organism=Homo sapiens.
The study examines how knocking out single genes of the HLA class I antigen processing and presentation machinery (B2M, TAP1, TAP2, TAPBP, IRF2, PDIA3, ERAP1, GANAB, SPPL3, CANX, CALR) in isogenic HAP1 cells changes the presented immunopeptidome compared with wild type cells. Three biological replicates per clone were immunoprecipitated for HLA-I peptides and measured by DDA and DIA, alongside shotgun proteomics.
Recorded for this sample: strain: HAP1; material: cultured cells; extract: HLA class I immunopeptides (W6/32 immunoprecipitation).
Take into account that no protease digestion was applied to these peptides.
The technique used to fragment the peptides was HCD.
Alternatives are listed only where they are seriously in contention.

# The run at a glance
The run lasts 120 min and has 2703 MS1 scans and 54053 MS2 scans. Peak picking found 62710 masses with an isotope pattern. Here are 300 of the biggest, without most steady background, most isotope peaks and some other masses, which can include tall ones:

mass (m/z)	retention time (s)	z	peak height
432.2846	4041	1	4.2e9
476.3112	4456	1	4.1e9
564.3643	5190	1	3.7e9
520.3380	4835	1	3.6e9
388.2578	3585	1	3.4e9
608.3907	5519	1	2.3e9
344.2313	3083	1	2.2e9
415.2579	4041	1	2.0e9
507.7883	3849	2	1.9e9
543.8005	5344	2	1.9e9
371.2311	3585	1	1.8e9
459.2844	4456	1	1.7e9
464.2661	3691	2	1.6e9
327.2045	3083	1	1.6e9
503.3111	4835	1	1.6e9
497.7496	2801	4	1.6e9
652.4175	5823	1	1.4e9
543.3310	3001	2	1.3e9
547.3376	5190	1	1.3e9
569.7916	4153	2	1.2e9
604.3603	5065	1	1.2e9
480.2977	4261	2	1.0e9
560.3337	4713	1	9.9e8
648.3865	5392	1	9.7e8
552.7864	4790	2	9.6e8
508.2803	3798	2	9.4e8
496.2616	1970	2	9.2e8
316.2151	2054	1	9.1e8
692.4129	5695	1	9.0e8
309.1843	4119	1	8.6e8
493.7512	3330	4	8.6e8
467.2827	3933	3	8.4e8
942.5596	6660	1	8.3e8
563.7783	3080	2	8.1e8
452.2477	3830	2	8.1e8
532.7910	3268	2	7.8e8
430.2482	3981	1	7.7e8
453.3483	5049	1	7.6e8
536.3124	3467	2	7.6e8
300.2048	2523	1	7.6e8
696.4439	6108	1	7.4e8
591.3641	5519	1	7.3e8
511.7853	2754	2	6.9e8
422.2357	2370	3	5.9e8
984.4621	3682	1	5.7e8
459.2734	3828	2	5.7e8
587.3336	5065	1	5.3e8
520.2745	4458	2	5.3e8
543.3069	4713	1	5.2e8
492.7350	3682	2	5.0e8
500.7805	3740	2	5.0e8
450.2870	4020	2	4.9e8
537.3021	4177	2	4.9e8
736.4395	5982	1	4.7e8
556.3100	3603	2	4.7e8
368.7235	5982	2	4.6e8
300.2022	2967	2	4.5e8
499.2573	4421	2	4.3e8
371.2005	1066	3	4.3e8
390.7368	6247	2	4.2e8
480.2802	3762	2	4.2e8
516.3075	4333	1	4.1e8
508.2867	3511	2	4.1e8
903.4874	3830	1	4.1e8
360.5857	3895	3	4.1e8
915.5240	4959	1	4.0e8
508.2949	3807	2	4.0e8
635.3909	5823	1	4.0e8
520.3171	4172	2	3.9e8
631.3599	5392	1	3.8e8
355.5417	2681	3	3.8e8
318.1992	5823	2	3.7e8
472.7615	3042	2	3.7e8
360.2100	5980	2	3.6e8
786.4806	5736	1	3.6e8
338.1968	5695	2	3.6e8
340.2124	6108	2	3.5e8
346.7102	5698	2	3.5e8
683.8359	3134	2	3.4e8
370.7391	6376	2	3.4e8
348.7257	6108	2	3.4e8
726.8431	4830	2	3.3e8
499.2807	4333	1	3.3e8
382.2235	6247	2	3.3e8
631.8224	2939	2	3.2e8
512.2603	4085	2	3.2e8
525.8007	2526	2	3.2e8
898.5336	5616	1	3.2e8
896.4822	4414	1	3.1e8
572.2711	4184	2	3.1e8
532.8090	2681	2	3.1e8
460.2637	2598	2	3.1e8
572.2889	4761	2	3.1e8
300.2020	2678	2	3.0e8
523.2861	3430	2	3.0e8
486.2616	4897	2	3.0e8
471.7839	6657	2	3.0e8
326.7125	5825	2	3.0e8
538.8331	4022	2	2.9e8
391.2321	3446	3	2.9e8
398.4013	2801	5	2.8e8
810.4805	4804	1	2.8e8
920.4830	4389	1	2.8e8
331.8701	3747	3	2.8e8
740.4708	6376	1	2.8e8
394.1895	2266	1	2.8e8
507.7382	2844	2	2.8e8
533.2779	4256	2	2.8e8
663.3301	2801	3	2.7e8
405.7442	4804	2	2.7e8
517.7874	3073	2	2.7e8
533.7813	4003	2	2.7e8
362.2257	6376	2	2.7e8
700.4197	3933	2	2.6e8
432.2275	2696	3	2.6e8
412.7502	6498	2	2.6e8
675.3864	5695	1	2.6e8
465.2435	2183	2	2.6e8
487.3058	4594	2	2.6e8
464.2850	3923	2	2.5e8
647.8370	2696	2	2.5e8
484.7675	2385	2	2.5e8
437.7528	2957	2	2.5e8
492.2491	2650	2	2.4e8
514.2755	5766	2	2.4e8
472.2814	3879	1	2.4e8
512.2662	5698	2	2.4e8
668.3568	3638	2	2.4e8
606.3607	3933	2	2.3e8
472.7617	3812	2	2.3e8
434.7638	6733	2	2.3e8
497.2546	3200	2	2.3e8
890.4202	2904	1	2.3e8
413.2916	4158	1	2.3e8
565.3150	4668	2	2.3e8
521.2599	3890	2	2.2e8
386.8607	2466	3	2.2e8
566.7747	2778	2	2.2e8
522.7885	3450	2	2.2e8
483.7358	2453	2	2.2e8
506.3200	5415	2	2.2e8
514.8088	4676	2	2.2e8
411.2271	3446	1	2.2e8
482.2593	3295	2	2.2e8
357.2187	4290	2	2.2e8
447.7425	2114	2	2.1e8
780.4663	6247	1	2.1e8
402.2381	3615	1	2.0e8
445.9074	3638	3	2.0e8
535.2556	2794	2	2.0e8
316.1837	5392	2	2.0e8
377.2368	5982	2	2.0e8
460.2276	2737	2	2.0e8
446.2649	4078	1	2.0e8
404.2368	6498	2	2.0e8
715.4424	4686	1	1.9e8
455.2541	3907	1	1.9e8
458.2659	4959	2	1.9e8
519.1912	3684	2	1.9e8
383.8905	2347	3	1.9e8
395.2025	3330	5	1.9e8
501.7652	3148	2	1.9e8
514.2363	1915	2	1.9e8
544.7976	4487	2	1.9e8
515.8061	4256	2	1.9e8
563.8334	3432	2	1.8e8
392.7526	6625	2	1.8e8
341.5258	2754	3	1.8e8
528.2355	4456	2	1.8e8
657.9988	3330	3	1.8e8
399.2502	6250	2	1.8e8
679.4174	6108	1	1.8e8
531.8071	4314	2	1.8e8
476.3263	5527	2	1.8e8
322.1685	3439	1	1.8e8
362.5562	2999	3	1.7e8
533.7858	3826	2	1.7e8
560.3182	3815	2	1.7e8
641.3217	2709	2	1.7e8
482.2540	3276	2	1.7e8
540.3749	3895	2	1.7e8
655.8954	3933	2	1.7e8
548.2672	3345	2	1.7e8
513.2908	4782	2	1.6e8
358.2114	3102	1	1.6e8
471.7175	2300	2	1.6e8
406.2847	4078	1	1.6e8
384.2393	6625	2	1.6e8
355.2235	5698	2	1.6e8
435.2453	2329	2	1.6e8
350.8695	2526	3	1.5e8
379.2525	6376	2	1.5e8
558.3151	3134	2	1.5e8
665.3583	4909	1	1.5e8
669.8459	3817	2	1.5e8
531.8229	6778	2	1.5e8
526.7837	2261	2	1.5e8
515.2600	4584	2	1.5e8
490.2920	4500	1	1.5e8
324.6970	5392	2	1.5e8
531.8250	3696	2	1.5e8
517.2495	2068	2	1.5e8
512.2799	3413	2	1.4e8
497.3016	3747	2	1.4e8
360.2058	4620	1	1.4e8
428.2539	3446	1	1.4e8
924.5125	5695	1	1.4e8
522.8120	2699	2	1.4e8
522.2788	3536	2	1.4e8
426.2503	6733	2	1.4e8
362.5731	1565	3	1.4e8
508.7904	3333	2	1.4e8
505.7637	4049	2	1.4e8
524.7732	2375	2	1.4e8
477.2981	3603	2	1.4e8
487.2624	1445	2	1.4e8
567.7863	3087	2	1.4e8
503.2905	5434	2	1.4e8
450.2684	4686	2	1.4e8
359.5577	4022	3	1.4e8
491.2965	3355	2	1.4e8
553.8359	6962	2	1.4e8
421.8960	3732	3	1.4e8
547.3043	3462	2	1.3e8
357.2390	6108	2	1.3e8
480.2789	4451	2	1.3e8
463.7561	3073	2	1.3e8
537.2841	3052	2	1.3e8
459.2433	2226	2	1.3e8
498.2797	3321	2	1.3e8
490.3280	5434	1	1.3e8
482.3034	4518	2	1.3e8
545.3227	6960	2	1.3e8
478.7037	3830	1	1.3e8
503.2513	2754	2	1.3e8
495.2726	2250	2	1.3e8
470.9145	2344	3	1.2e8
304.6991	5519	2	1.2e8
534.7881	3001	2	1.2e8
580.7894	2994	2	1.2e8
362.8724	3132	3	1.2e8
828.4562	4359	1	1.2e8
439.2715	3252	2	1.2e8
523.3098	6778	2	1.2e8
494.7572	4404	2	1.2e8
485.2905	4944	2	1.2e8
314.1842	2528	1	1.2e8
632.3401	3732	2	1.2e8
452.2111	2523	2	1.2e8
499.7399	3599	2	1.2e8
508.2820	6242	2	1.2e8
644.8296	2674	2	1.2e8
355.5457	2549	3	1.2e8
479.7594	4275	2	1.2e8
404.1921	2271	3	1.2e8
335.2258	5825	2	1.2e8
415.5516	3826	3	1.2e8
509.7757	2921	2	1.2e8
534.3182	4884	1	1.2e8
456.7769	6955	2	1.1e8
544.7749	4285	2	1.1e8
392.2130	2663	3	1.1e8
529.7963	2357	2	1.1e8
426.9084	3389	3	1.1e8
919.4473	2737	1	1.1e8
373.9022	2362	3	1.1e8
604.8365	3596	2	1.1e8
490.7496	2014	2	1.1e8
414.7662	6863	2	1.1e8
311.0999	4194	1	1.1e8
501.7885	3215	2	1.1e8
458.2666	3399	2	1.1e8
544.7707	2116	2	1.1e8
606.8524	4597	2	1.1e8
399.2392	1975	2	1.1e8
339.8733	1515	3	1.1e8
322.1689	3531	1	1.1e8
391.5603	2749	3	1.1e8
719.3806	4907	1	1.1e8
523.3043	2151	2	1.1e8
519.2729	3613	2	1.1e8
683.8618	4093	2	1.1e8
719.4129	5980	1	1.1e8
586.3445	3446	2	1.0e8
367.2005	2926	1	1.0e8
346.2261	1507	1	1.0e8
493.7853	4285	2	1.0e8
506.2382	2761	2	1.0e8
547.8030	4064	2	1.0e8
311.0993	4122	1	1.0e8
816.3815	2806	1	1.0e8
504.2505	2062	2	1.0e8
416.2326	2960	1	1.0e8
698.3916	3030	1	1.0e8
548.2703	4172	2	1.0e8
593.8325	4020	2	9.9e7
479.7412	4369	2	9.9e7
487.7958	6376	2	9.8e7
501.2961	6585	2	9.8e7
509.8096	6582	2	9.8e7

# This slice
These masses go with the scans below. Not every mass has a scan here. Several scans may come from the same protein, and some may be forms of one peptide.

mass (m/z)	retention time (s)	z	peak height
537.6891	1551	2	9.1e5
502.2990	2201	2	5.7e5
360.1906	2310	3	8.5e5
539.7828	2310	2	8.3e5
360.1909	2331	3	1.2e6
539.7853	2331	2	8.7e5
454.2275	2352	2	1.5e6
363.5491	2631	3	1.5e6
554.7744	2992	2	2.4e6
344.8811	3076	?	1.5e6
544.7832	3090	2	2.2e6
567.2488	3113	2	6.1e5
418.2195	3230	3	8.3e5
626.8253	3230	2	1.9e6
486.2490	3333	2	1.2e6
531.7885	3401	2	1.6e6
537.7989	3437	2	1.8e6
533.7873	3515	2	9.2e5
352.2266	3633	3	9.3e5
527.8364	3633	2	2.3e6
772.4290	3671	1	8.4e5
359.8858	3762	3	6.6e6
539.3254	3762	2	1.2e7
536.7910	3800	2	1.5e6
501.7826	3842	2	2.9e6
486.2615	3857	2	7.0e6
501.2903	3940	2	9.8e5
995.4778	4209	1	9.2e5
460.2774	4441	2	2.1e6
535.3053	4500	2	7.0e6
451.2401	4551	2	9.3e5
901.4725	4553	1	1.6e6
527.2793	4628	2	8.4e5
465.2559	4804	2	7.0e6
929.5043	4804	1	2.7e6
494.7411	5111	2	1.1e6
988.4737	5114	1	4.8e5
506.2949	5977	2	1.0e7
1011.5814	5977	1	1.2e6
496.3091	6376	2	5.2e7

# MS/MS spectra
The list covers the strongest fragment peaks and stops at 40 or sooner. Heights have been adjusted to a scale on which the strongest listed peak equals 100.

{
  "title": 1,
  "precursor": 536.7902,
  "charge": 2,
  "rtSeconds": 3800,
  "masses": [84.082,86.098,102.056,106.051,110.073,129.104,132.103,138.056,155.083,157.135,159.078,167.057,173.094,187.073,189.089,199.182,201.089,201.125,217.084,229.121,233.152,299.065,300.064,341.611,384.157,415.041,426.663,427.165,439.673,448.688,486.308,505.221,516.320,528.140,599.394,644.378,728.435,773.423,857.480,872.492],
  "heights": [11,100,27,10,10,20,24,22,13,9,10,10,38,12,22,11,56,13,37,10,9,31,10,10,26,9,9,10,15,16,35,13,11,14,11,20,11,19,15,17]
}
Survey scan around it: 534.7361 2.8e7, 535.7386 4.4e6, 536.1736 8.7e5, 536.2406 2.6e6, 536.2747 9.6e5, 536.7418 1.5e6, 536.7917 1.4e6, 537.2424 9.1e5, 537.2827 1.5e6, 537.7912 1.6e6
Ion assignments: 132.10: y1 +L | 516.32: y4 +LDR | 644.38: y5 +Q | 773.42: y6 +E | 872.49: y7 +V | 201.09: b2 +AE | 173.09: a2 | 86.10: Imm-L/I | 102.06: Imm-E
Candidate: AEVEQLDRL
Confidence in the match: high, 99%
Source protein: Lon protease homolog 2, peroxisomal (LONP2, Q86WA8)

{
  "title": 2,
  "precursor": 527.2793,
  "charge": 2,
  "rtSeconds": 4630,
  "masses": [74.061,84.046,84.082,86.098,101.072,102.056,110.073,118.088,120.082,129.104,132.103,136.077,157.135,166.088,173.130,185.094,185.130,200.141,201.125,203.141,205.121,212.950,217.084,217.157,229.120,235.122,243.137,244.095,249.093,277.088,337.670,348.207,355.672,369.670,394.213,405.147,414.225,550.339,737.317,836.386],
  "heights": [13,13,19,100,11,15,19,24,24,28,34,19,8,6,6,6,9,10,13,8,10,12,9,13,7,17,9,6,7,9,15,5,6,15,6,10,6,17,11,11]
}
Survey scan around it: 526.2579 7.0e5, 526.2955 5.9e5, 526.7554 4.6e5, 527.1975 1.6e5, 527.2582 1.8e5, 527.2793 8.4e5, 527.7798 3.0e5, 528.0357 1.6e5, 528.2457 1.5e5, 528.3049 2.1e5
Ion assignments: 132.10: y1 +L | 203.14: y2 +A | 550.34: y5 +PHI | 277.09: b2 +M(ox)E | 405.15: b3 +Q | 369.67: b6²⁺ +VPH | 185.13: y2-H2O | 249.09: a2 | 348.21: int(PHI) | 84.05: Imm-E-H2O | 86.10: Imm-L/I | 101.07: Imm-Q | 102.06: Imm-E | 110.07: Imm-H
Candidate: M(ox)EQVPHIAL
Confidence in the match: high, 99%
Source protein: Serine/threonine-protein phosphatase 4 regulatory subunit 1 (PPP4R1, Q8TF05)

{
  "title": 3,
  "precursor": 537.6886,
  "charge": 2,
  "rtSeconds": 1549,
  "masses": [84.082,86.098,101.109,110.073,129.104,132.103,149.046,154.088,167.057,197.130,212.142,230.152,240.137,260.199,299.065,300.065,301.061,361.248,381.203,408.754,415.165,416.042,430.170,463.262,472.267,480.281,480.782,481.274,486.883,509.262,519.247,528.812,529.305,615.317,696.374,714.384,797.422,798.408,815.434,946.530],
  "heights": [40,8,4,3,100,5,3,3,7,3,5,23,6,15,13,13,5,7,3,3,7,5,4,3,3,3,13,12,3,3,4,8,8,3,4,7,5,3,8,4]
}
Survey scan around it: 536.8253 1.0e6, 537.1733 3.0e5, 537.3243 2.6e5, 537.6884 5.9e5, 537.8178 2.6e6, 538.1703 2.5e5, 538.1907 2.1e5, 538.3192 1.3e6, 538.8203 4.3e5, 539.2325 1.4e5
Ion assignments: -
Candidate: no peptide assigned
Seems to contain ions of: KEQQTVTKL [z=2] - 132.10: y1 | 260.20: y2 | 361.25: y3 | 615.32: b5 | 714.38: b6 | 815.43: b7 | 946.53: y8

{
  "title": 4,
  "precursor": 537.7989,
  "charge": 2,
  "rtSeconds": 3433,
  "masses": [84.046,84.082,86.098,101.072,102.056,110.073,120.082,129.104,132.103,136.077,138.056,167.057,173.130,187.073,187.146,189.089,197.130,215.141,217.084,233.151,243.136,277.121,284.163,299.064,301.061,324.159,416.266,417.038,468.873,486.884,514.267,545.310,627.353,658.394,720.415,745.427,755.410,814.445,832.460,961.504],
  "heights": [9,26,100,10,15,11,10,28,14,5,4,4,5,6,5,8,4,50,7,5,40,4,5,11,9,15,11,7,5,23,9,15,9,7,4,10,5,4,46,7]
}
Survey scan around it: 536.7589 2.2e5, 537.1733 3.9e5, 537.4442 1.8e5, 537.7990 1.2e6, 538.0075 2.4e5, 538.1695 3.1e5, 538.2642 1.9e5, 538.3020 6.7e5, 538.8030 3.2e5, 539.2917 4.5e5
Ion assignments: 132.10: y1 +L | 416.27: y3 +QR | 545.31: y4 +E | 658.39: y5 +I | 745.43: y6 +S | 832.46: y7 +S | 961.50: y8 +E | 243.14: b2 +LE | 814.45: y7-H2O | 215.14: a2 | 189.09: int(ES-CO) | 217.08: int(ES) | 84.05: Imm-E-H2O | 86.10: Imm-L/I | 101.07: Imm-Q | 102.06: Imm-E
Candidate: LESSIEQRL
Confidence in the match: high, 99%
Source protein: Serine/threonine-protein kinase SMG1 (SMG1, Q96Q15)

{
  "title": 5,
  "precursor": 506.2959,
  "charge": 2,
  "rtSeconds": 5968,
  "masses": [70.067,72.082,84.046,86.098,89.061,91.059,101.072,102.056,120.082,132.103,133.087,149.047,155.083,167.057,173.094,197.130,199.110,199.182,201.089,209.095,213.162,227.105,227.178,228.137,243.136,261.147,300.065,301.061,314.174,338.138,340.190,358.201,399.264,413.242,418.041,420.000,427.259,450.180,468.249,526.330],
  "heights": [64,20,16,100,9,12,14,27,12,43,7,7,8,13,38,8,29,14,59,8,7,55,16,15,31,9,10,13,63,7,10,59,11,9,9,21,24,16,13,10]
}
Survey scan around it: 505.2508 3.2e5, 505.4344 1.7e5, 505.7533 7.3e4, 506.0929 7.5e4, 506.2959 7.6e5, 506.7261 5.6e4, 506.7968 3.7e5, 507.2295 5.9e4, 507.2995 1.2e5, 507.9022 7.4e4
Ion assignments: 132.10: y1 +L | 261.15: y2 +E | 358.20: y3 +P | 201.09: b2 +AE | 314.17: b3 +L | 427.26: b4 +I | 526.33: b5 +V | 243.14: y2-H2O | 340.19: y3-H2O | 468.25: y4-H2O | 173.09: a2 | 399.26: a4 | 199.11: int(PE-CO) | 199.18: int(LI-CO) | 209.10: int(PE-H2O) | 213.16: int(IV) | 227.11: int(PE) | 227.18: int(LI) | 228.14: int(VQ) | 70.07: Imm-P | 72.08: Imm-V | 84.05: Imm-E-H2O | 86.10: Imm-L/I | 101.07: Imm-Q | 102.06: Imm-E
Candidate: AELIVQPEL
Confidence in the match: high, 99%
Source protein: Desmoplakin (DSP, P15924)

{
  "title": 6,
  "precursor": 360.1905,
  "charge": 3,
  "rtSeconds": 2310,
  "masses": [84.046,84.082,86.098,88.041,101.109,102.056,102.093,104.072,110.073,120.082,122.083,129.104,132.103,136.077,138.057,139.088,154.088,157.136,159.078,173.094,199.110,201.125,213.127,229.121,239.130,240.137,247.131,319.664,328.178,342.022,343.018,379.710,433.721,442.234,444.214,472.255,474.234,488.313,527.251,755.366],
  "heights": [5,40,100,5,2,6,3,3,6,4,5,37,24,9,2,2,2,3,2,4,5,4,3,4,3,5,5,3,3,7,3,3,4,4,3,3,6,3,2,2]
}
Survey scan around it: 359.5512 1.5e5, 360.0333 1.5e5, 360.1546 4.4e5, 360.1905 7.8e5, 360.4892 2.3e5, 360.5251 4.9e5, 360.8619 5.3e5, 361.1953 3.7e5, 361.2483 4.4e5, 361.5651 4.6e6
Ion assignments: 132.10: y1 +L | 247.13: y2 +D | 488.31: y4 +KI | 444.21: b4 | 474.23: b8²⁺ | 229.12: y2-H2O | 240.14: b2-H2O | 527.25: b5-CH4SO | 101.11: a1 | 84.05: Imm-E-H2O | 84.08: Imm-K-NH3 | 86.10: Imm-L/I | 88.04: Imm-D | 102.06: Imm-E
Candidate: KEEGM(ox)KIDL
Confidence in the match: high, 99%
Source protein: N-lysine methyltransferase KMT5A (KMT5A, Q9NQR1)

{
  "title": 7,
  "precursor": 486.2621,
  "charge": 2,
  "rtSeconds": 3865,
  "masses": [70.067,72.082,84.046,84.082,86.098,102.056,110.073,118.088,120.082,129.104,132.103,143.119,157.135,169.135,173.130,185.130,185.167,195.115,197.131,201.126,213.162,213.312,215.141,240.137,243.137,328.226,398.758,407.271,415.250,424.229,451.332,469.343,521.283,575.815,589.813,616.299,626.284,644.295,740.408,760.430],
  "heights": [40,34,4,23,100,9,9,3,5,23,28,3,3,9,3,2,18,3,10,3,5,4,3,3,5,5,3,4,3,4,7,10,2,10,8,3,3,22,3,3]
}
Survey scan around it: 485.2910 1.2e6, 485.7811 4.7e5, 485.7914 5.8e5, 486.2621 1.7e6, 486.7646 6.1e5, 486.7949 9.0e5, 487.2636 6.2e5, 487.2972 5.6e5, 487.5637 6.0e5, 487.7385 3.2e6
Ion assignments: 132.10: y1 +I | 328.23: y3 +PV | 644.30: b6 | 213.16: y2-H2O | 240.14: b2-H2O | 626.28: b6-H2O | 616.30: a6 | 169.14: int(VP-CO) | 197.13: int(VP) | 70.07: Imm-P | 72.08: Imm-V | 84.05: Imm-E-H2O | 84.08: Imm-K-NH3 | 86.10: Imm-L/I | 102.06: Imm-E
Candidate: KEDDGVPVI
Confidence in the match: fairly high, 90%
Source protein: Cell adhesion molecule 1 (CADM1, Q9BY67)

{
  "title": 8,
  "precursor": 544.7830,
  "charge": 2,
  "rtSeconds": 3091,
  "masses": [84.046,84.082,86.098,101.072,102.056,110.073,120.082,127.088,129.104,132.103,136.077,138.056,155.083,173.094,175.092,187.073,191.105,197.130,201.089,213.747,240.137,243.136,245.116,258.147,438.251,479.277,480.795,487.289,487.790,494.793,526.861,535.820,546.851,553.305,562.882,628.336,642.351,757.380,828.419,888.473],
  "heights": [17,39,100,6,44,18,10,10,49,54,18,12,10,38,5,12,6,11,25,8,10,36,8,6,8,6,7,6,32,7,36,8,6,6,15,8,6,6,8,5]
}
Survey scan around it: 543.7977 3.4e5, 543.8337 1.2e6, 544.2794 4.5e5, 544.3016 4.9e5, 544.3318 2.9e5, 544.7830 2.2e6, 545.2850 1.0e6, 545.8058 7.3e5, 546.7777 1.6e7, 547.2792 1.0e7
Ion assignments: 132.10: y1 +L | 888.47: y8 | 201.09: b2 +AE | 642.35: b6 | 828.42: b8 +GE | 243.14: y2-H2O | 553.31: b5-H2O | 173.09: a2 | 84.05: Imm-E-H2O | 84.08: Imm-K-NH3 | 86.10: Imm-L/I | 102.06: Imm-E
Candidate: AEEKLAGEEL
Confidence in the match: medium, 80%
Could also be: EALKEQEEI (very low, 10%)
More than one peptide fits the precursor and some of the fragments.
Source protein: Hepatoma-derived growth factor-related protein 2 (HDGFL2, Q7Z4V5), if the peptide is right

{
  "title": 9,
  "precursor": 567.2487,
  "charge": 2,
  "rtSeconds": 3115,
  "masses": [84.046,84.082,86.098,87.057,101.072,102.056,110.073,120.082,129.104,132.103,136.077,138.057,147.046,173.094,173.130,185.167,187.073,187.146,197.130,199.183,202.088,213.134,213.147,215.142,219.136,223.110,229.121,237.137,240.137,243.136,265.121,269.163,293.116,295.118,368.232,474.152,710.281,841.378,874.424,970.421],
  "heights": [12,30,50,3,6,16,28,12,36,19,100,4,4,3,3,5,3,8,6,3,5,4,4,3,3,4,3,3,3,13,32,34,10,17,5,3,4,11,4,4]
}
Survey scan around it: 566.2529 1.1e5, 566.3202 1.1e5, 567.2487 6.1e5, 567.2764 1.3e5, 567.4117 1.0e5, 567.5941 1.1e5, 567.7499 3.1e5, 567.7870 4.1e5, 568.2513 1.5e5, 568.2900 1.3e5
Ion assignments: 132.10: y1 +I | 269.16: y2 +H | 368.23: y3 +V | 841.38: y7 | 970.42: y8 +E | 293.12: b2 +YE | 240.14: y4-H2O²⁺ | 265.12: a2 | 229.12: int(EV) | 237.14: int(VH) | 474.15: int(EDND) | 84.05: Imm-E-H2O | 86.10: Imm-L/I | 87.06: Imm-N | 102.06: Imm-E | 110.07: Imm-H | 136.08: Imm-Y
Candidate: YEDNDEVHI
Confidence in the match: high, 99%
Source protein: Cleavage and polyadenylation specificity factor subunit 3 (CPSF3, Q9UKF6)

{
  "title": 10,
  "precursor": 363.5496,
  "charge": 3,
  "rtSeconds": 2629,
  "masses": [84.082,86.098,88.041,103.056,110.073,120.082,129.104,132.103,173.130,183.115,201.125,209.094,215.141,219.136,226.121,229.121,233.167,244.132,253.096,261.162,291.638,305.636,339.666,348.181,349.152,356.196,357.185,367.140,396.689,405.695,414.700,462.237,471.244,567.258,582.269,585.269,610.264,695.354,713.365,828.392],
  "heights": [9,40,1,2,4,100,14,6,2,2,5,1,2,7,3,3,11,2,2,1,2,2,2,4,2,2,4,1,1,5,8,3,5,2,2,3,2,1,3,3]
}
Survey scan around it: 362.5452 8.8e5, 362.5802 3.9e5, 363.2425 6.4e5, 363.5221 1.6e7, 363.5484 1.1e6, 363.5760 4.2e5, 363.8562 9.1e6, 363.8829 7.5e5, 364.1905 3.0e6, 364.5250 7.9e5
Ion assignments: 132.10: y1 +L | 471.24: b4 | 582.27: b5-H2O | 215.14: a2 | 84.08: Imm-K-NH3 | 86.10: Imm-L/I | 88.04: Imm-D
Candidate: ELDIEKTKL
Confidence in the match: medium, 70%
Could also be: anything else (very low, 30%)
Source protein: Serine/threonine-protein kinase SMG1 (SMG1, Q96Q15), if the peptide is right

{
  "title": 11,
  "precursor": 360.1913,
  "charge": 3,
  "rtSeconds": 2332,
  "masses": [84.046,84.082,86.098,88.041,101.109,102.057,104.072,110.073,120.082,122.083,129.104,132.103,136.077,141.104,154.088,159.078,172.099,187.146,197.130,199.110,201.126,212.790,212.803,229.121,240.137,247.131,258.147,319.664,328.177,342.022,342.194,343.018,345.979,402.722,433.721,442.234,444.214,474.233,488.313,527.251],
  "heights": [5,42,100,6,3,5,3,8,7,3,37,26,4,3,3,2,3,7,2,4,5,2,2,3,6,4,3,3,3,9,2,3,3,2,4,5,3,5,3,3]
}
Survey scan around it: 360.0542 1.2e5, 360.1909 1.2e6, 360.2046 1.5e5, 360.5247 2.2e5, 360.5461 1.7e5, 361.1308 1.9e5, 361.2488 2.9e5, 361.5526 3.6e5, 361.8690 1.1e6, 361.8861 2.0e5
Same precursor as scan 6 and at about the same time. Recurring here: that scan's b4, b8²⁺, y1, y2 and y4.
Ion assignments: 132.10: y1 +L | 247.13: y2 +D | 488.31: y4 +KI | 258.15: b2 +KE | 444.21: b4 +EG | 474.23: b8²⁺ | 229.12: y2-H2O | 240.14: b2-H2O | 527.25: b5-CH4SO | 101.11: a1 | 84.05: Imm-E-H2O | 84.08: Imm-K-NH3 | 86.10: Imm-L/I | 88.04: Imm-D | 102.06: Imm-E
Candidate: KEEGM(ox)KIDL
Confidence in the match: high, 99%
Source protein: N-lysine methyltransferase KMT5A (KMT5A, Q9NQR1)

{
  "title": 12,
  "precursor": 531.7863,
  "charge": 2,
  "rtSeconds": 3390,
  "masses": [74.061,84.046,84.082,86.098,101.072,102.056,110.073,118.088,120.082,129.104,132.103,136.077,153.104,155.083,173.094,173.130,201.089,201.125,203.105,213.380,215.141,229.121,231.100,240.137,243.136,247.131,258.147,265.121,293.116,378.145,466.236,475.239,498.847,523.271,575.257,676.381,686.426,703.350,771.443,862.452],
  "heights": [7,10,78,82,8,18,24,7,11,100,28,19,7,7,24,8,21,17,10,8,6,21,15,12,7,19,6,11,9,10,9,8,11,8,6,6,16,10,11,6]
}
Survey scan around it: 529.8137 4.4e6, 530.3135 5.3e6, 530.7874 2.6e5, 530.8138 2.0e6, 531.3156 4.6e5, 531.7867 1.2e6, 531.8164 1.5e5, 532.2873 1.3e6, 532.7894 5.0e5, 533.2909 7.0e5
Compared with scan 6, this peptide measures about 15.99 Da lighter. The peaks in common include scan 6's y1 and y2. Moved by the same mass, divided by the ion's charge: scan 6's b8²⁺ to 466.24.
Ion assignments: 132.10: y1 +L | 247.13: y2 +D | 676.38: y6 | 258.15: b2 +KE | 575.26: b5 +EGM | 703.35: b6 +K | 466.24: b8²⁺ +ID | 229.12: y2-H2O | 240.14: b2-H2O | 523.27: p-NH3²⁺ | 84.05: Imm-E-H2O | 84.08: Imm-K-NH3 | 86.10: Imm-L/I | 102.06: Imm-E
Candidate: KEEGMKIDL
Confidence in the match: high, 99%
Source protein: N-lysine methyltransferase KMT5A (KMT5A, Q9NQR1)

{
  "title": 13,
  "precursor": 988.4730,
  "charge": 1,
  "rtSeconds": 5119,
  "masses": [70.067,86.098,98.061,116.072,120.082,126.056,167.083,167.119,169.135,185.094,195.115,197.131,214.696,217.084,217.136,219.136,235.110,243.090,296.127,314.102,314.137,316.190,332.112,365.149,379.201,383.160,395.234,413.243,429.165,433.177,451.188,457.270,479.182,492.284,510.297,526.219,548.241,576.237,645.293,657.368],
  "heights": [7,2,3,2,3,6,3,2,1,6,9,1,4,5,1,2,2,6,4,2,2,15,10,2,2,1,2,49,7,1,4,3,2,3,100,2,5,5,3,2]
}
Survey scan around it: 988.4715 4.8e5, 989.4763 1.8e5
Ion assignments: 219.14: y2 +SL | 316.19: y3 +P | 413.24: y4 +P | 510.30: y5 +P | 657.37: y6 +F | 217.08: b2 +SE | 332.11: b3 +D | 479.18: b4 +F | 576.24: b5 +P | 395.23: y4-H2O | 492.28: y5-H2O | 451.19: a4 | 548.24: a5 | 167.08: int(PS-H2O) | 167.12: int(PP-CO) | 185.09: int(PS) | 195.12: int(PP) | 379.20: int(PPPS) | 70.07: Imm-P | 86.10: Imm-L/I | 120.08: Imm-F
Candidate: SEDFPPPSL
Confidence in the match: high, 99%
Source protein: TSC22 domain family protein 1 (TSC22D1, Q15714)

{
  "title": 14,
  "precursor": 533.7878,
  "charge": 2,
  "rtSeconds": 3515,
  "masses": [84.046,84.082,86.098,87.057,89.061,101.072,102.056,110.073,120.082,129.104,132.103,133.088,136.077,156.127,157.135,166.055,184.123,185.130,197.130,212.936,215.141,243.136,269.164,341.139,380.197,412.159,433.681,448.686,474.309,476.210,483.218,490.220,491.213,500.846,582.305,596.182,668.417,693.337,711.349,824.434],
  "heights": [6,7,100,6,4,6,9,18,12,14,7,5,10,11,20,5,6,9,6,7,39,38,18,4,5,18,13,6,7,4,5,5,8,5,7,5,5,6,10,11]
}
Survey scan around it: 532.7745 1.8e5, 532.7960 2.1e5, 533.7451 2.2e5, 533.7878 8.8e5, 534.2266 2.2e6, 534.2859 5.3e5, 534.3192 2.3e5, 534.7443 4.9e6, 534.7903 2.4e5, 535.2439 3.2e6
Ion assignments: 132.10: y1 +L | 269.16: y2 +H | 582.31: y5 +NAQ | 711.35: y6 +E | 824.43: y7 +I | 243.14: b2 +IE | 380.20: y3-NH3 | 693.34: y6-H2O | 215.14: a2 | 84.05: Imm-E-H2O | 86.10: Imm-L/I | 87.06: Imm-N | 101.07: Imm-Q | 102.06: Imm-E | 110.07: Imm-H
Candidate: IEIENAQHL
Confidence in the match: high, 99%
Source protein: Rho GTPase-activating protein SYDE2 (SYDE2, Q5VT97)

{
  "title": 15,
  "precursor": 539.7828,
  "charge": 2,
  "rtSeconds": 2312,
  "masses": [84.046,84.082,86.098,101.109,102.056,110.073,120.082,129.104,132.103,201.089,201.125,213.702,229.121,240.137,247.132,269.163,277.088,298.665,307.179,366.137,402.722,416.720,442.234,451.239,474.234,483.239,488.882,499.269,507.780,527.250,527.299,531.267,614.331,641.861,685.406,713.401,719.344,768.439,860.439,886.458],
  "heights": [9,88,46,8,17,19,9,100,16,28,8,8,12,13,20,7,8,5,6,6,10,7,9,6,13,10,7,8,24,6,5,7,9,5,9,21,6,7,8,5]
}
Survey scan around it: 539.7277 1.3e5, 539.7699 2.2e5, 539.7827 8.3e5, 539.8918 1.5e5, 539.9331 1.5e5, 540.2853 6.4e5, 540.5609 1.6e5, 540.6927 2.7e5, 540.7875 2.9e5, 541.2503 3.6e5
The same neutral mass as scan 11, in a different charge state and at about the same time. Recurring here: that scan's b8²⁺, y1 and y2.
Ion assignments: 132.10: y1 +L | 247.13: y2 +D | 719.34: b6 | 416.72: b7²⁺ +I | 474.23: b8²⁺ +D | 229.12: y2-H2O | 886.46: y8-CH4SO | 240.14: b2-H2O | 527.25: b5-CH4SO | 768.44: b7-CH4SO | 101.11: a1 | 507.78: p-CH4SO²⁺ | 531.27: p-NH3²⁺ | 84.05: Imm-E-H2O | 84.08: Imm-K-NH3 | 86.10: Imm-L/I | 102.06: Imm-E
Candidate: KEEGM(ox)KIDL
Confidence in the match: fairly high, 90%
Source protein: N-lysine methyltransferase KMT5A (KMT5A, Q9NQR1)

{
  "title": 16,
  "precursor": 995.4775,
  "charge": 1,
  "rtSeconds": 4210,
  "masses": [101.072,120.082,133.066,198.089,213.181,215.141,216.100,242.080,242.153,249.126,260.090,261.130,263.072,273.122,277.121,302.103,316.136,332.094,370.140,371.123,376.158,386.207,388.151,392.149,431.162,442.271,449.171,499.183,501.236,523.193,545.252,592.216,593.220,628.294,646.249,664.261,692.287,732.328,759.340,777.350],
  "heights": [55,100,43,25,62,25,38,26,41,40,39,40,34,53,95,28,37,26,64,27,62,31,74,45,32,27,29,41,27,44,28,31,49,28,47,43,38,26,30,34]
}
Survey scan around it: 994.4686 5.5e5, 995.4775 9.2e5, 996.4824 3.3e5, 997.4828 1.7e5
Ion assignments: 277.12: b2 +FE | 392.15: b3 +D | 449.17: b4 +G | 664.26: b6 +SQ | 777.35: b7 +L | 442.27: y4-H2O | 431.16: b4-H2O | 646.25: b6-H2O | 759.34: b7-H2O | 249.13: a2 | 242.08: int(DGS-H2O) | 260.09: int(DGS) | 273.12: int(GSQ) | 302.10: int(EDG) | 386.21: int(GSQL) | 388.15: int(DGSQ) | 101.07: Imm-Q | 120.08: Imm-F
Candidate: FEDGSQLTV
Confidence in the match: high, 99%
Source protein: Lysine-specific demethylase 4B (KDM4B, O94953)

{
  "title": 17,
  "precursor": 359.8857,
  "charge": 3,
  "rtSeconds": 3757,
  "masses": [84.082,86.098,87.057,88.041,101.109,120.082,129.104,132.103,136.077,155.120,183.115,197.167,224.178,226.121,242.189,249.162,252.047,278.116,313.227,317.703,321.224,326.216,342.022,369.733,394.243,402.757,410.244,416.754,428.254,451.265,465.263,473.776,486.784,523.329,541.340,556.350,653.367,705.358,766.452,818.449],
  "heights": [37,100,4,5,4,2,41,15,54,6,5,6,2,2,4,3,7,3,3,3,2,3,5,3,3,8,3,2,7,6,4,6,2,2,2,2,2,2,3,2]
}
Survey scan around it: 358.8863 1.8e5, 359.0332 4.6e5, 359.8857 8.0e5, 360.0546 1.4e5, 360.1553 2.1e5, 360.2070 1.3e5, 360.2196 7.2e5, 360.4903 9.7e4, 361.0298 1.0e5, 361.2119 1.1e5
Ion assignments: 132.10: y1 +L | 242.19: b2 +KL | 313.23: b3 +A | 428.25: b4 +D | 556.35: b5 +K | 416.75: b7²⁺ +LY | 473.78: b8²⁺ +N | 818.45: y7-H2O | 224.18: b2-H2O | 410.24: b4-H2O | 326.22: b6-H2O²⁺ | 465.26: b8-NH3²⁺ | 101.11: a1 | 278.12: int(YN) | 84.08: Imm-K-NH3 | 86.10: Imm-L/I | 87.06: Imm-N | 88.04: Imm-D | 136.08: Imm-Y
Candidate: KLADKLYNL
Confidence in the match: high, 99%
Source protein: Guanosine-3',5'-bis(diphosphate) 3'-pyrophosphohydrolase MESH1 (HDDC3, Q8N4P3)

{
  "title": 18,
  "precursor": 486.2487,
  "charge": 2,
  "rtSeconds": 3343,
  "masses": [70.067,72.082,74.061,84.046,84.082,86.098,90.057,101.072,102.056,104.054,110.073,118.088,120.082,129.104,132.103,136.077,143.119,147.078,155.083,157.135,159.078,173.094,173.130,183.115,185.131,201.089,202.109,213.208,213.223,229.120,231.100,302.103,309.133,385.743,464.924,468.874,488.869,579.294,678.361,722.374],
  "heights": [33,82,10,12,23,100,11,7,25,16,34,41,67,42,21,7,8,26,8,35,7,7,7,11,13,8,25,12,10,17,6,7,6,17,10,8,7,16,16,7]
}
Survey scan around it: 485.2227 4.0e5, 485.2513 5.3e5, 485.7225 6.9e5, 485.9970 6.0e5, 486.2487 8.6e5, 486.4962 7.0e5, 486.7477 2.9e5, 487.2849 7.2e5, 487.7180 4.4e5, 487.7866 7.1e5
Ion assignments: -
Candidate: unidentified

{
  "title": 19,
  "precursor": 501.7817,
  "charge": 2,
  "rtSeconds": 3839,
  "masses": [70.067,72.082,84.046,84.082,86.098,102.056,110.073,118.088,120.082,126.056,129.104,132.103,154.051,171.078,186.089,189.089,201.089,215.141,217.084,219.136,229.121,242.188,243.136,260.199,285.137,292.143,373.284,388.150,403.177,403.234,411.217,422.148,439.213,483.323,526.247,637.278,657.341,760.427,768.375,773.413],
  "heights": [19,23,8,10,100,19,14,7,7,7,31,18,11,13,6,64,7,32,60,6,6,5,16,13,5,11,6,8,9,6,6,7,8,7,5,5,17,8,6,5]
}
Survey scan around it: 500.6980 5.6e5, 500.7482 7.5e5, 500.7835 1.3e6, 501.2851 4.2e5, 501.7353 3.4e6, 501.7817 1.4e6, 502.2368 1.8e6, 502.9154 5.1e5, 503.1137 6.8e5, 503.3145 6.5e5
Ion assignments: 132.10: y1 +L | 260.20: y2 +K | 373.28: y3 +I | 760.43: y7 | 243.14: b2 +LE | 242.19: y2-H2O | 215.14: a2 | 388.15: int(NASD) | 84.05: Imm-E-H2O | 84.08: Imm-K-NH3 | 86.10: Imm-L/I | 102.06: Imm-E
Candidate: LENASDIKL
Confidence in the match: high, 99%
Source protein: ATP-binding cassette sub-family F member 1 (ABCF1, Q8NE71)

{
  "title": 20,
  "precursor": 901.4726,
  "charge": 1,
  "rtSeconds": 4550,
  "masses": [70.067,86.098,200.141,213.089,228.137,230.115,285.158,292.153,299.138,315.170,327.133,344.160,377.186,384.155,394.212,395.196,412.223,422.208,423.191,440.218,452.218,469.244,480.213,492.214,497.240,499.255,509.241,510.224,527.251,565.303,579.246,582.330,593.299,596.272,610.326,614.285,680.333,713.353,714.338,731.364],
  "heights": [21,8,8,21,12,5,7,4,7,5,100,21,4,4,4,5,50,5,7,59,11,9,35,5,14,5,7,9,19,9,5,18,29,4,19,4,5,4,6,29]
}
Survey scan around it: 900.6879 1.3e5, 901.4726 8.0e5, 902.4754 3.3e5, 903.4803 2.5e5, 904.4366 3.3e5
Ion assignments: 292.15: y3 +SSV | 731.36: y7 | 497.24: b5 | 610.33: b6 +I | 713.35: y7-H2O | 714.34: y7-NH3 | 480.21: b5-NH3 | 593.30: b6-NH3 | 680.33: b7-NH3 | 469.24: a5 | 582.33: a6 | 315.17: int(NIS) | 327.13: int(PDN) | 440.22: int(LPDN) | 527.25: int(PDNIS) | 614.29: int(PDNISS) | 70.07: Imm-P | 86.10: Imm-L/I
Candidate: GLPDNISSV
Confidence in the match: fairly high, 90%
Source protein: UTP--glucose-1-phosphate uridylyltransferase (UGP2, Q16851)

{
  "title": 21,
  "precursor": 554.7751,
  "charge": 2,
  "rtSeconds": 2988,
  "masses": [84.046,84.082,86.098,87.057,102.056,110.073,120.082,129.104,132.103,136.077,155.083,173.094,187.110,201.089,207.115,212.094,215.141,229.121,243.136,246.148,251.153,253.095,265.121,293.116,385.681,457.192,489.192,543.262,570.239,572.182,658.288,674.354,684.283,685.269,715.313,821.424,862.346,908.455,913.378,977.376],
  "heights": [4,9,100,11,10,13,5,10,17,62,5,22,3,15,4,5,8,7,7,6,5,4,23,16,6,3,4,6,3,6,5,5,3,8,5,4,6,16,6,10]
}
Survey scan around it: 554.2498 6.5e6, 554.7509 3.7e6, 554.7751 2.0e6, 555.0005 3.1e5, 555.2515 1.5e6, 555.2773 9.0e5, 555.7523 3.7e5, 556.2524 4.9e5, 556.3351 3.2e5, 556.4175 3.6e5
Ion assignments: 132.10: y1 +L | 674.35: y5 | 821.42: y6 +F | 908.46: y7 +S | 201.09: b2 +AE | 243.14: y2-NH3 | 173.09: a2 | 84.05: Imm-E-H2O | 86.10: Imm-L/I | 102.06: Imm-E | 120.08: Imm-F
Candidate: AESFEREQL
Confidence in the match: high, 99%
Source protein: Kynurenine--oxoglutarate transaminase 1 (KYAT1, Q16773)
Likely also present: YEIHDGM(ox)NL [z=2] - 246.15: y2 | 293.12: b2 | 543.26: b4 | 658.29: b5 | 715.31: b6 | 862.35: b7

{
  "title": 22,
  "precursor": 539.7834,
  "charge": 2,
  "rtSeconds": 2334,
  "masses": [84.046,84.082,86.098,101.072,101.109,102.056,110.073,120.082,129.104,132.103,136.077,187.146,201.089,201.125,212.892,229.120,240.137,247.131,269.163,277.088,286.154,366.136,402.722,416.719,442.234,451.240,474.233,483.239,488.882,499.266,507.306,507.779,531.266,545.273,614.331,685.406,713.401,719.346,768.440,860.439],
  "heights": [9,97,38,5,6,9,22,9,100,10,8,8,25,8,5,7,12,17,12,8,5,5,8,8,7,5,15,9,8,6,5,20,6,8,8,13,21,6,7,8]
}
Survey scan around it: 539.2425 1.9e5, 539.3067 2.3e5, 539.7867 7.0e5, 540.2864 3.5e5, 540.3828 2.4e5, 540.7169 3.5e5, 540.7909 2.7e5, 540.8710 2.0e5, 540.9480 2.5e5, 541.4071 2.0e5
Same neutral mass as scan 11, in a different charge state and at about the same time. Recurring here: that scan's b8²⁺, y1 and y2.
Ion assignments: 132.10: y1 +L | 247.13: y2 +D | 719.35: b6 | 416.72: b7²⁺ +I | 474.23: b8²⁺ +D | 229.12: y2-H2O | 240.14: b2-H2O | 768.44: b7-CH4SO | 101.11: a1 | 507.78: p-CH4SO²⁺ | 531.27: p-NH3²⁺ | 84.05: Imm-E-H2O | 84.08: Imm-K-NH3 | 86.10: Imm-L/I | 102.06: Imm-E
Candidate: KEEGM(ox)KIDL
Confidence in the match: fairly high, 90%
Source protein: N-lysine methyltransferase KMT5A (KMT5A, Q9NQR1)

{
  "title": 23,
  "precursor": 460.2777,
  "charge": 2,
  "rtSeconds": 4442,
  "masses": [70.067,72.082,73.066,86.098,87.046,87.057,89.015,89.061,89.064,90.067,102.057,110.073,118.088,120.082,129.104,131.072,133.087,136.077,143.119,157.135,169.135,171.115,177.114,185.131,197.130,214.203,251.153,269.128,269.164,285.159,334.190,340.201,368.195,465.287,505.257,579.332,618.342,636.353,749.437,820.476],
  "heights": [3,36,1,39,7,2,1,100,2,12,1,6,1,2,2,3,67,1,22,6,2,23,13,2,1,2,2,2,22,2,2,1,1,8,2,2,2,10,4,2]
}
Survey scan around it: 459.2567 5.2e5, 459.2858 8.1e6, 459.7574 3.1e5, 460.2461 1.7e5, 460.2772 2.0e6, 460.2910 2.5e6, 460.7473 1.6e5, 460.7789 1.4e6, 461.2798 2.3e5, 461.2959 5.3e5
Ion assignments: 269.16: y2 +HL | 465.29: y4 +PV | 579.33: y5 +N | 636.35: y6 +G | 749.44: y7 +I | 820.48: y8 +A | 171.12: b2 +VA | 251.15: y2-H2O | 143.12: a2 | 157.14: int(AI-CO) | 169.14: int(PV-CO) | 185.13: int(AI) | 197.13: int(PV) | 269.13: int(GNP) | 285.16: int(IGN) | 334.19: int(PVH) | 368.20: int(GNPV) | 70.07: Imm-P | 72.08: Imm-V | 86.10: Imm-L/I | 87.06: Imm-N | 110.07: Imm-H
Candidate: VAIGNPVHL
Confidence in the match: high, 99%
Source protein: Zinc finger homeobox protein 3 (ZFHX3, Q15911)

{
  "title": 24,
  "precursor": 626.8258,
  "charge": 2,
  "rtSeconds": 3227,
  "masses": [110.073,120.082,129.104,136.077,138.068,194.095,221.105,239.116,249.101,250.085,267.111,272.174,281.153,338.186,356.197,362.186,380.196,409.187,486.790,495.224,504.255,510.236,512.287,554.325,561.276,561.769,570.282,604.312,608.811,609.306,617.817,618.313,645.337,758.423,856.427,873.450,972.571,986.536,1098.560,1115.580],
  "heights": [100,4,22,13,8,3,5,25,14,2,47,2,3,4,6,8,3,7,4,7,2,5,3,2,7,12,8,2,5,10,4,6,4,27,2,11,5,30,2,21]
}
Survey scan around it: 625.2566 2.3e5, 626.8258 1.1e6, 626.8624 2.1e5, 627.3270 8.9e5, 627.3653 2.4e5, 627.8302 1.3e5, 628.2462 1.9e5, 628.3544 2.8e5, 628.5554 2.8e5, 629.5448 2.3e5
Ion assignments: 645.34: y5 | 758.42: y6 +L | 873.45: y7 +D | 986.54: y8 +L | 1115.58: y9 +E | 267.11: b2 +HE | 380.20: b3 +L | 495.22: b4 +D | 504.26: b8²⁺ | 561.28: b9²⁺ +N | 856.43: y7-NH3 | 1098.56: y9-NH3 | 249.10: b2-H2O | 362.19: b3-H2O | 239.12: a2 | 617.82: p-H2O²⁺ | 618.31: p-NH3²⁺ | 110.07: Imm-H
Candidate: HELDLRENNL
Confidence in the match: high, 99%
Source protein: Volume-regulated anion channel subunit LRRC8B (LRRC8B, Q6P9F7)

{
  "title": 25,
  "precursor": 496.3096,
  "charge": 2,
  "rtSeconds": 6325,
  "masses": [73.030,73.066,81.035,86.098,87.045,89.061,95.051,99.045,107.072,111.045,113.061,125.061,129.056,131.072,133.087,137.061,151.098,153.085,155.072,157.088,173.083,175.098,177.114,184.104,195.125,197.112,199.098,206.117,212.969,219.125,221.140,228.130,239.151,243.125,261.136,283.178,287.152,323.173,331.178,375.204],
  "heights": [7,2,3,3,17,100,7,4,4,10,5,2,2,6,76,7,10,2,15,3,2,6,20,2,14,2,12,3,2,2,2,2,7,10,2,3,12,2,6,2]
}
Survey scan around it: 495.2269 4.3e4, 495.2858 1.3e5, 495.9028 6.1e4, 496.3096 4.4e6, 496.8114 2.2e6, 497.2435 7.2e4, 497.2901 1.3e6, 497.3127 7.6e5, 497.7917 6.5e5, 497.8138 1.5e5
Ion assignments: -
Candidate: no peptide assigned

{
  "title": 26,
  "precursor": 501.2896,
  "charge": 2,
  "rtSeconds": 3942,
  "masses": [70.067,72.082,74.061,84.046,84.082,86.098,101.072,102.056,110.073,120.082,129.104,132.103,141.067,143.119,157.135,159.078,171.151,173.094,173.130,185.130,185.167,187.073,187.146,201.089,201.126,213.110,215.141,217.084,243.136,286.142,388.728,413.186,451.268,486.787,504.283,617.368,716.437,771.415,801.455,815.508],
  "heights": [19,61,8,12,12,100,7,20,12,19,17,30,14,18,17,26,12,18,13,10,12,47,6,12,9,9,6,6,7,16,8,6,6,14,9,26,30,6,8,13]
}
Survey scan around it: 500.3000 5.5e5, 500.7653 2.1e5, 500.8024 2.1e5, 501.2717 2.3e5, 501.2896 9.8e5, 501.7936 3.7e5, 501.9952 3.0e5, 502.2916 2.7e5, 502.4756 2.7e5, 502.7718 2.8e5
Ion assignments: 132.10: y1 +L | 504.28: y4 +RDT | 617.37: y5 +I | 716.44: y6 +V | 815.51: y7 +V | 187.07: b2 +GE | 286.14: b3 +V | 215.14: y2-H2O | 159.08: a2 | 217.08: int(DT) | 72.08: Imm-V | 74.06: Imm-T | 84.05: Imm-E-H2O | 86.10: Imm-L/I | 102.06: Imm-E
Candidate: GEVVIRDTL
Confidence in the match: high, 99%
Source protein: HMG domain-containing protein 3 (HMGXB3, Q12766)

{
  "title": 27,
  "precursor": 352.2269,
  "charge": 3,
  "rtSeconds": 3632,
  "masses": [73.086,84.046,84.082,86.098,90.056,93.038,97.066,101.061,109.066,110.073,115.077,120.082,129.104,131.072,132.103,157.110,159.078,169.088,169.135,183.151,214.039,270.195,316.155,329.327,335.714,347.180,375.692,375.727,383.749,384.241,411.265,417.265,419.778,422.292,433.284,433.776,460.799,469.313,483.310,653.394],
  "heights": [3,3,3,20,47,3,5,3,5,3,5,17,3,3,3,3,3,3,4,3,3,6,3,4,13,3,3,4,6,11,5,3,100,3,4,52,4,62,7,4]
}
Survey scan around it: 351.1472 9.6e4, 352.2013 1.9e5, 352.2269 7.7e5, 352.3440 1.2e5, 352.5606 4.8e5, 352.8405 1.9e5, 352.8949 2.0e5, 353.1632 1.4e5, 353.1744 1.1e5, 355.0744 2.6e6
Ion assignments: 90.06: y1 +A | 270.20: b2 +RL | 417.27: b3 +F | 335.71: b5²⁺ +PR | 384.24: b6²⁺ +P | 433.78: b7²⁺ +V | 483.31: b8²⁺ +V | 653.39: b5-NH3 | 375.73: b6-NH3²⁺ | 86.10: Imm-L/I | 120.08: Imm-F
Candidate: RLFPRPVVA
Confidence in the match: high, 99%
Source protein: MAP kinase-activating death domain protein (MADD, Q8WXG6)

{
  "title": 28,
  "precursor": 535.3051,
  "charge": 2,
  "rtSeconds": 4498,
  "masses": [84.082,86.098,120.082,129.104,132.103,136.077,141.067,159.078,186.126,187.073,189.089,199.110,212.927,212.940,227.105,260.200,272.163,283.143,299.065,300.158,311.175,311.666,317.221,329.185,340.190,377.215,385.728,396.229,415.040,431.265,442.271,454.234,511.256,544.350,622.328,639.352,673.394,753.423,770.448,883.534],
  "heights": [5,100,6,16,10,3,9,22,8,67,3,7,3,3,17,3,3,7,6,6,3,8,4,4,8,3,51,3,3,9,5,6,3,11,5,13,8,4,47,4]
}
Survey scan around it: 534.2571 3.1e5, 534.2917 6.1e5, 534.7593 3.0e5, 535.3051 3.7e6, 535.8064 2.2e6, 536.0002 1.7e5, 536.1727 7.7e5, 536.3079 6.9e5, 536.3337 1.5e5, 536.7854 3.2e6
Ion assignments: 132.10: y1 +L | 260.20: y2 +K | 317.22: y3 +G | 431.27: y4 +N | 544.35: y5 +I | 673.39: y6 +E | 770.45: y7 +P | 385.73: y7²⁺ | 883.53: y8 +L | 442.27: y8²⁺ | 187.07: b2 +GE | 300.16: b3 +L | 753.42: y7-NH3 | 377.22: y7-NH3²⁺ | 159.08: a2 | 272.16: a3 | 186.13: int(GK) | 199.11: int(PE-CO) | 227.11: int(PE) | 340.19: int(ELP) | 454.23: int(PEIN) | 511.26: int(PEING) | 639.35: int(PEINGK) | 84.08: Imm-K-NH3 | 86.10: Imm-L/I
Candidate: GELPEINGKL
Confidence in the match: high, 99%
Source protein: Alpha-globin transcription factor CP2 (TFCP2, Q12800)

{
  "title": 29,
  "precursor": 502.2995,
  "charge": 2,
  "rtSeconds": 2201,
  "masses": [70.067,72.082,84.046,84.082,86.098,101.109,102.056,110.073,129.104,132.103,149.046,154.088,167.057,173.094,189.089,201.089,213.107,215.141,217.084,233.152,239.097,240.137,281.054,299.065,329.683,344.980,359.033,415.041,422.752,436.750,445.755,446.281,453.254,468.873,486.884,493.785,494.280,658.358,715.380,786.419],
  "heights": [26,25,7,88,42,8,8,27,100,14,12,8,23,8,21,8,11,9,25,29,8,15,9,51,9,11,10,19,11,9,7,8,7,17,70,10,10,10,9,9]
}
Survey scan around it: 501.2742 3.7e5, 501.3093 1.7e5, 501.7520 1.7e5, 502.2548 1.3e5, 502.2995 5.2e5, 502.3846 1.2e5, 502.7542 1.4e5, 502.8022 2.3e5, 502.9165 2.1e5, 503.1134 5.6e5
Ion assignments: 132.10: y1 +L | 233.15: y2 +T | 658.36: b6 | 329.68: b6²⁺ | 436.75: b8²⁺ +LT | 215.14: y2-H2O | 240.14: b2-H2O | 101.11: a1 | 493.79: p-NH3²⁺ | 84.05: Imm-E-H2O | 84.08: Imm-K-NH3 | 86.10: Imm-L/I | 102.06: Imm-E | 494.28: p-NH3²⁺+i
Candidate: KENASKLTL
Confidence in the match: fairly high, 90%
Source protein: HMG domain-containing protein 3 (HMGXB3, Q12766)

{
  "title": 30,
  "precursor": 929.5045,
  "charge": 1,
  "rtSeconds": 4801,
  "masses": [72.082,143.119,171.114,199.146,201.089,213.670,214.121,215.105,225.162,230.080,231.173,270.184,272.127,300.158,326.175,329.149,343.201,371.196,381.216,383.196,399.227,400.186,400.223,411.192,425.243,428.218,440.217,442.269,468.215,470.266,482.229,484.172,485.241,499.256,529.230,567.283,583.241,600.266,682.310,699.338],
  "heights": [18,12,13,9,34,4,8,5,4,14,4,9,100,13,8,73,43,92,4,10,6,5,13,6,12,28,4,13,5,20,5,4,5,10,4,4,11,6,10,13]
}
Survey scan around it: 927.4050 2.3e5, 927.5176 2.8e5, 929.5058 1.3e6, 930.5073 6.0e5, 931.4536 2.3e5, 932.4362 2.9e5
Ion assignments: 231.17: y2 +VL | 201.09: b2 +AE | 272.13: b3 +A | 371.20: b4 +V | 470.27: b5 +V | 699.34: b7 +ND | 567.28: b6-NH3 | 682.31: b7-NH3 | 343.20: a4 | 442.27: a5 | 143.12: int(AV-CO) | 171.11: int(AV) | 199.15: int(VV) | 214.12: int(VN) | 215.11: int(DV) | 230.08: int(ND) | 270.18: int(AVV) | 300.16: int(EAV) | 329.15: int(VND) | 399.23: int(EAVV) | 428.22: int(VVND) | 72.08: Imm-V
Candidate: AEAVVNDVL
Confidence in the match: high, 99%
Source protein: GSK3B-interacting protein (GSKIP, Q9P0R6)

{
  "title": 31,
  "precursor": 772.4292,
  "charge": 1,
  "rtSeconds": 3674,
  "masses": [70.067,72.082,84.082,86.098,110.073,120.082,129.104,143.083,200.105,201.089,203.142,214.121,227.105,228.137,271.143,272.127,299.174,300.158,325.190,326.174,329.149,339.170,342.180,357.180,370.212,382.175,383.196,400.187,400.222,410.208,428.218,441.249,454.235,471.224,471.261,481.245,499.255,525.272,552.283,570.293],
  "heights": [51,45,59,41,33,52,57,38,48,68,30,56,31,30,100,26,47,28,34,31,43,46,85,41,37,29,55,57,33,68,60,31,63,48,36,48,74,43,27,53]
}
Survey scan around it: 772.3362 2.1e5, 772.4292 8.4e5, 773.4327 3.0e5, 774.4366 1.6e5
Ion assignments: 203.14: y2 +AL | 201.09: b2 +AE | 300.16: b3 +V | 357.18: b4 +G | 428.22: b5 +A | 499.26: b6 +A | 570.29: b7 +A | 339.17: b4-H2O | 410.21: b5-H2O | 481.25: b6-H2O | 552.28: b7-H2O | 400.22: a5 | 471.26: a6 | 200.11: int(GAA) | 214.12: int(AAA) | 228.14: int(VGA) | 271.14: int(GAAA) | 299.17: int(VGAA) | 72.08: Imm-V | 86.10: Imm-L/I
Candidate: AEVGAAAAL
Confidence in the match: high, 98%
Source protein: Xaa-Arg dipeptidase (PM20D2, Q8IYS1)

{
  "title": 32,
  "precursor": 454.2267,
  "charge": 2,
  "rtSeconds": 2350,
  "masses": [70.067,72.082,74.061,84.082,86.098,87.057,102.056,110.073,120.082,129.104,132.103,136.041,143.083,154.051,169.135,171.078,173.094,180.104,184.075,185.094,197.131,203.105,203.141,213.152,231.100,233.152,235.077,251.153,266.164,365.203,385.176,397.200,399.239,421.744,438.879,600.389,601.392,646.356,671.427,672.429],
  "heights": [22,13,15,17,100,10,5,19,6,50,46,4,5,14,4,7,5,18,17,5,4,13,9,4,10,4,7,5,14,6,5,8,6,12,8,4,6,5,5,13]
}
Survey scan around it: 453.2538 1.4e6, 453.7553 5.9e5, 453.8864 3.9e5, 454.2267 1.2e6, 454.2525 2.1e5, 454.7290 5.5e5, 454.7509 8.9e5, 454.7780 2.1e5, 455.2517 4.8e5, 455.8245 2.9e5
Ion assignments: 132.10: y1 +L | 203.14: y2 +A | 231.10: b2 +TE | 385.18: b4-H2O | 74.06: a1 | 203.11: a2 | 86.10: Imm-L/I | 87.06: Imm-N | 102.06: Imm-E
Candidate: TETATSNAL
Confidence in the match: fairly high, 90%
Source protein: Probable helicase with zinc finger domain (HELZ, P42694)

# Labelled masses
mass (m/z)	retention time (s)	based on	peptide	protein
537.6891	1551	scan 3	unlabelled	-
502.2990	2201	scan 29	KENASKLTL	HMGXB3
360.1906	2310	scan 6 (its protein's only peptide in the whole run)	KEEGM(ox)KIDL	KMT5A (rests on one peptide)
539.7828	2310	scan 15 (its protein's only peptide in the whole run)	KEEGM(ox)KIDL	KMT5A (rests on one peptide)
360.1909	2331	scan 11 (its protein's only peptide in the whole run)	KEEGM(ox)KIDL	KMT5A (rests on one peptide)
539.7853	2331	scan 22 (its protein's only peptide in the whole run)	KEEGM(ox)KIDL	KMT5A (rests on one peptide)
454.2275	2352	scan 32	TETATSNAL	HELZ
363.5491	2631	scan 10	ELDIEKTKL (uncertain)	SMG1, if the peptide is right
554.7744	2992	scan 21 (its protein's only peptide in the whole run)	AESFEREQL	KYAT1 (rests on one peptide)
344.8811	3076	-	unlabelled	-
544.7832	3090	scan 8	AEEKLAGEEL (uncertain)	HDGFL2, if the peptide is right
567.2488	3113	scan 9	YEDNDEVHI	CPSF3
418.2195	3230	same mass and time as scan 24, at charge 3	HELDLRENNL	LRRC8B
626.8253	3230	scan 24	HELDLRENNL	LRRC8B
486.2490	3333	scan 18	unlabelled	-
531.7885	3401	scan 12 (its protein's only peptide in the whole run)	KEEGMKIDL	KMT5A (rests on one peptide)
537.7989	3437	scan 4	LESSIEQRL	SMG1
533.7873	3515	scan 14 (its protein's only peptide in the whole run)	IEIENAQHL	SYDE2 (rests on one peptide)
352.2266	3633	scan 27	RLFPRPVVA	MADD
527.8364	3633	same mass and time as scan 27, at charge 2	RLFPRPVVA	MADD
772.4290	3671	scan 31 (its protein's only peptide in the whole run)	AEVGAAAAL	PM20D2 (rests on one peptide)
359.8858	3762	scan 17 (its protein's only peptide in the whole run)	KLADKLYNL	HDDC3 (rests on one peptide)
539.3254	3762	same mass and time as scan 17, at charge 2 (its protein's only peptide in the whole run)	KLADKLYNL	HDDC3 (rests on one peptide)
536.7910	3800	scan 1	AEVEQLDRL	LONP2
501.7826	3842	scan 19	LENASDIKL	ABCF1
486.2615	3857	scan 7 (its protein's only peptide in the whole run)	KEDDGVPVI	CADM1 (rests on one peptide)
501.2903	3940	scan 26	GEVVIRDTL	HMGXB3
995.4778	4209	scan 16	FEDGSQLTV	KDM4B
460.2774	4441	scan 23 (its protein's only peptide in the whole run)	VAIGNPVHL	ZFHX3 (rests on one peptide)
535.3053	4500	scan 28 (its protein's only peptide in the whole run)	GELPEINGKL	TFCP2 (rests on one peptide)
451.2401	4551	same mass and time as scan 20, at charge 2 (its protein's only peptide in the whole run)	GLPDNISSV	UGP2 (rests on one peptide)
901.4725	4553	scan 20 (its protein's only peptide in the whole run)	GLPDNISSV	UGP2 (rests on one peptide)
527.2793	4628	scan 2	M(ox)EQVPHIAL	PPP4R1
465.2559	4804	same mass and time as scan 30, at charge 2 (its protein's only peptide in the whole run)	AEAVVNDVL	GSKIP (rests on one peptide)
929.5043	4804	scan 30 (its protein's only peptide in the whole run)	AEAVVNDVL	GSKIP (rests on one peptide)
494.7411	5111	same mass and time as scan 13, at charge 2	SEDFPPPSL	TSC22D1
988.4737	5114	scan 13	SEDFPPPSL	TSC22D1
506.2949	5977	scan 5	AELIVQPEL	DSP
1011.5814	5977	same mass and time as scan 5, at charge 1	AELIVQPEL	DSP
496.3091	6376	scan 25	probably a PEG-type polymer or detergent, one of a series 44.026 Da apart in neutral mass	-

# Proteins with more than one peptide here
- Scans 26 and 29: 2 peptides of HMG domain-containing protein 3 (HMGXB3, Q12766). These scans cover residues 383-391 and 1258-1266 of its 1292 residues.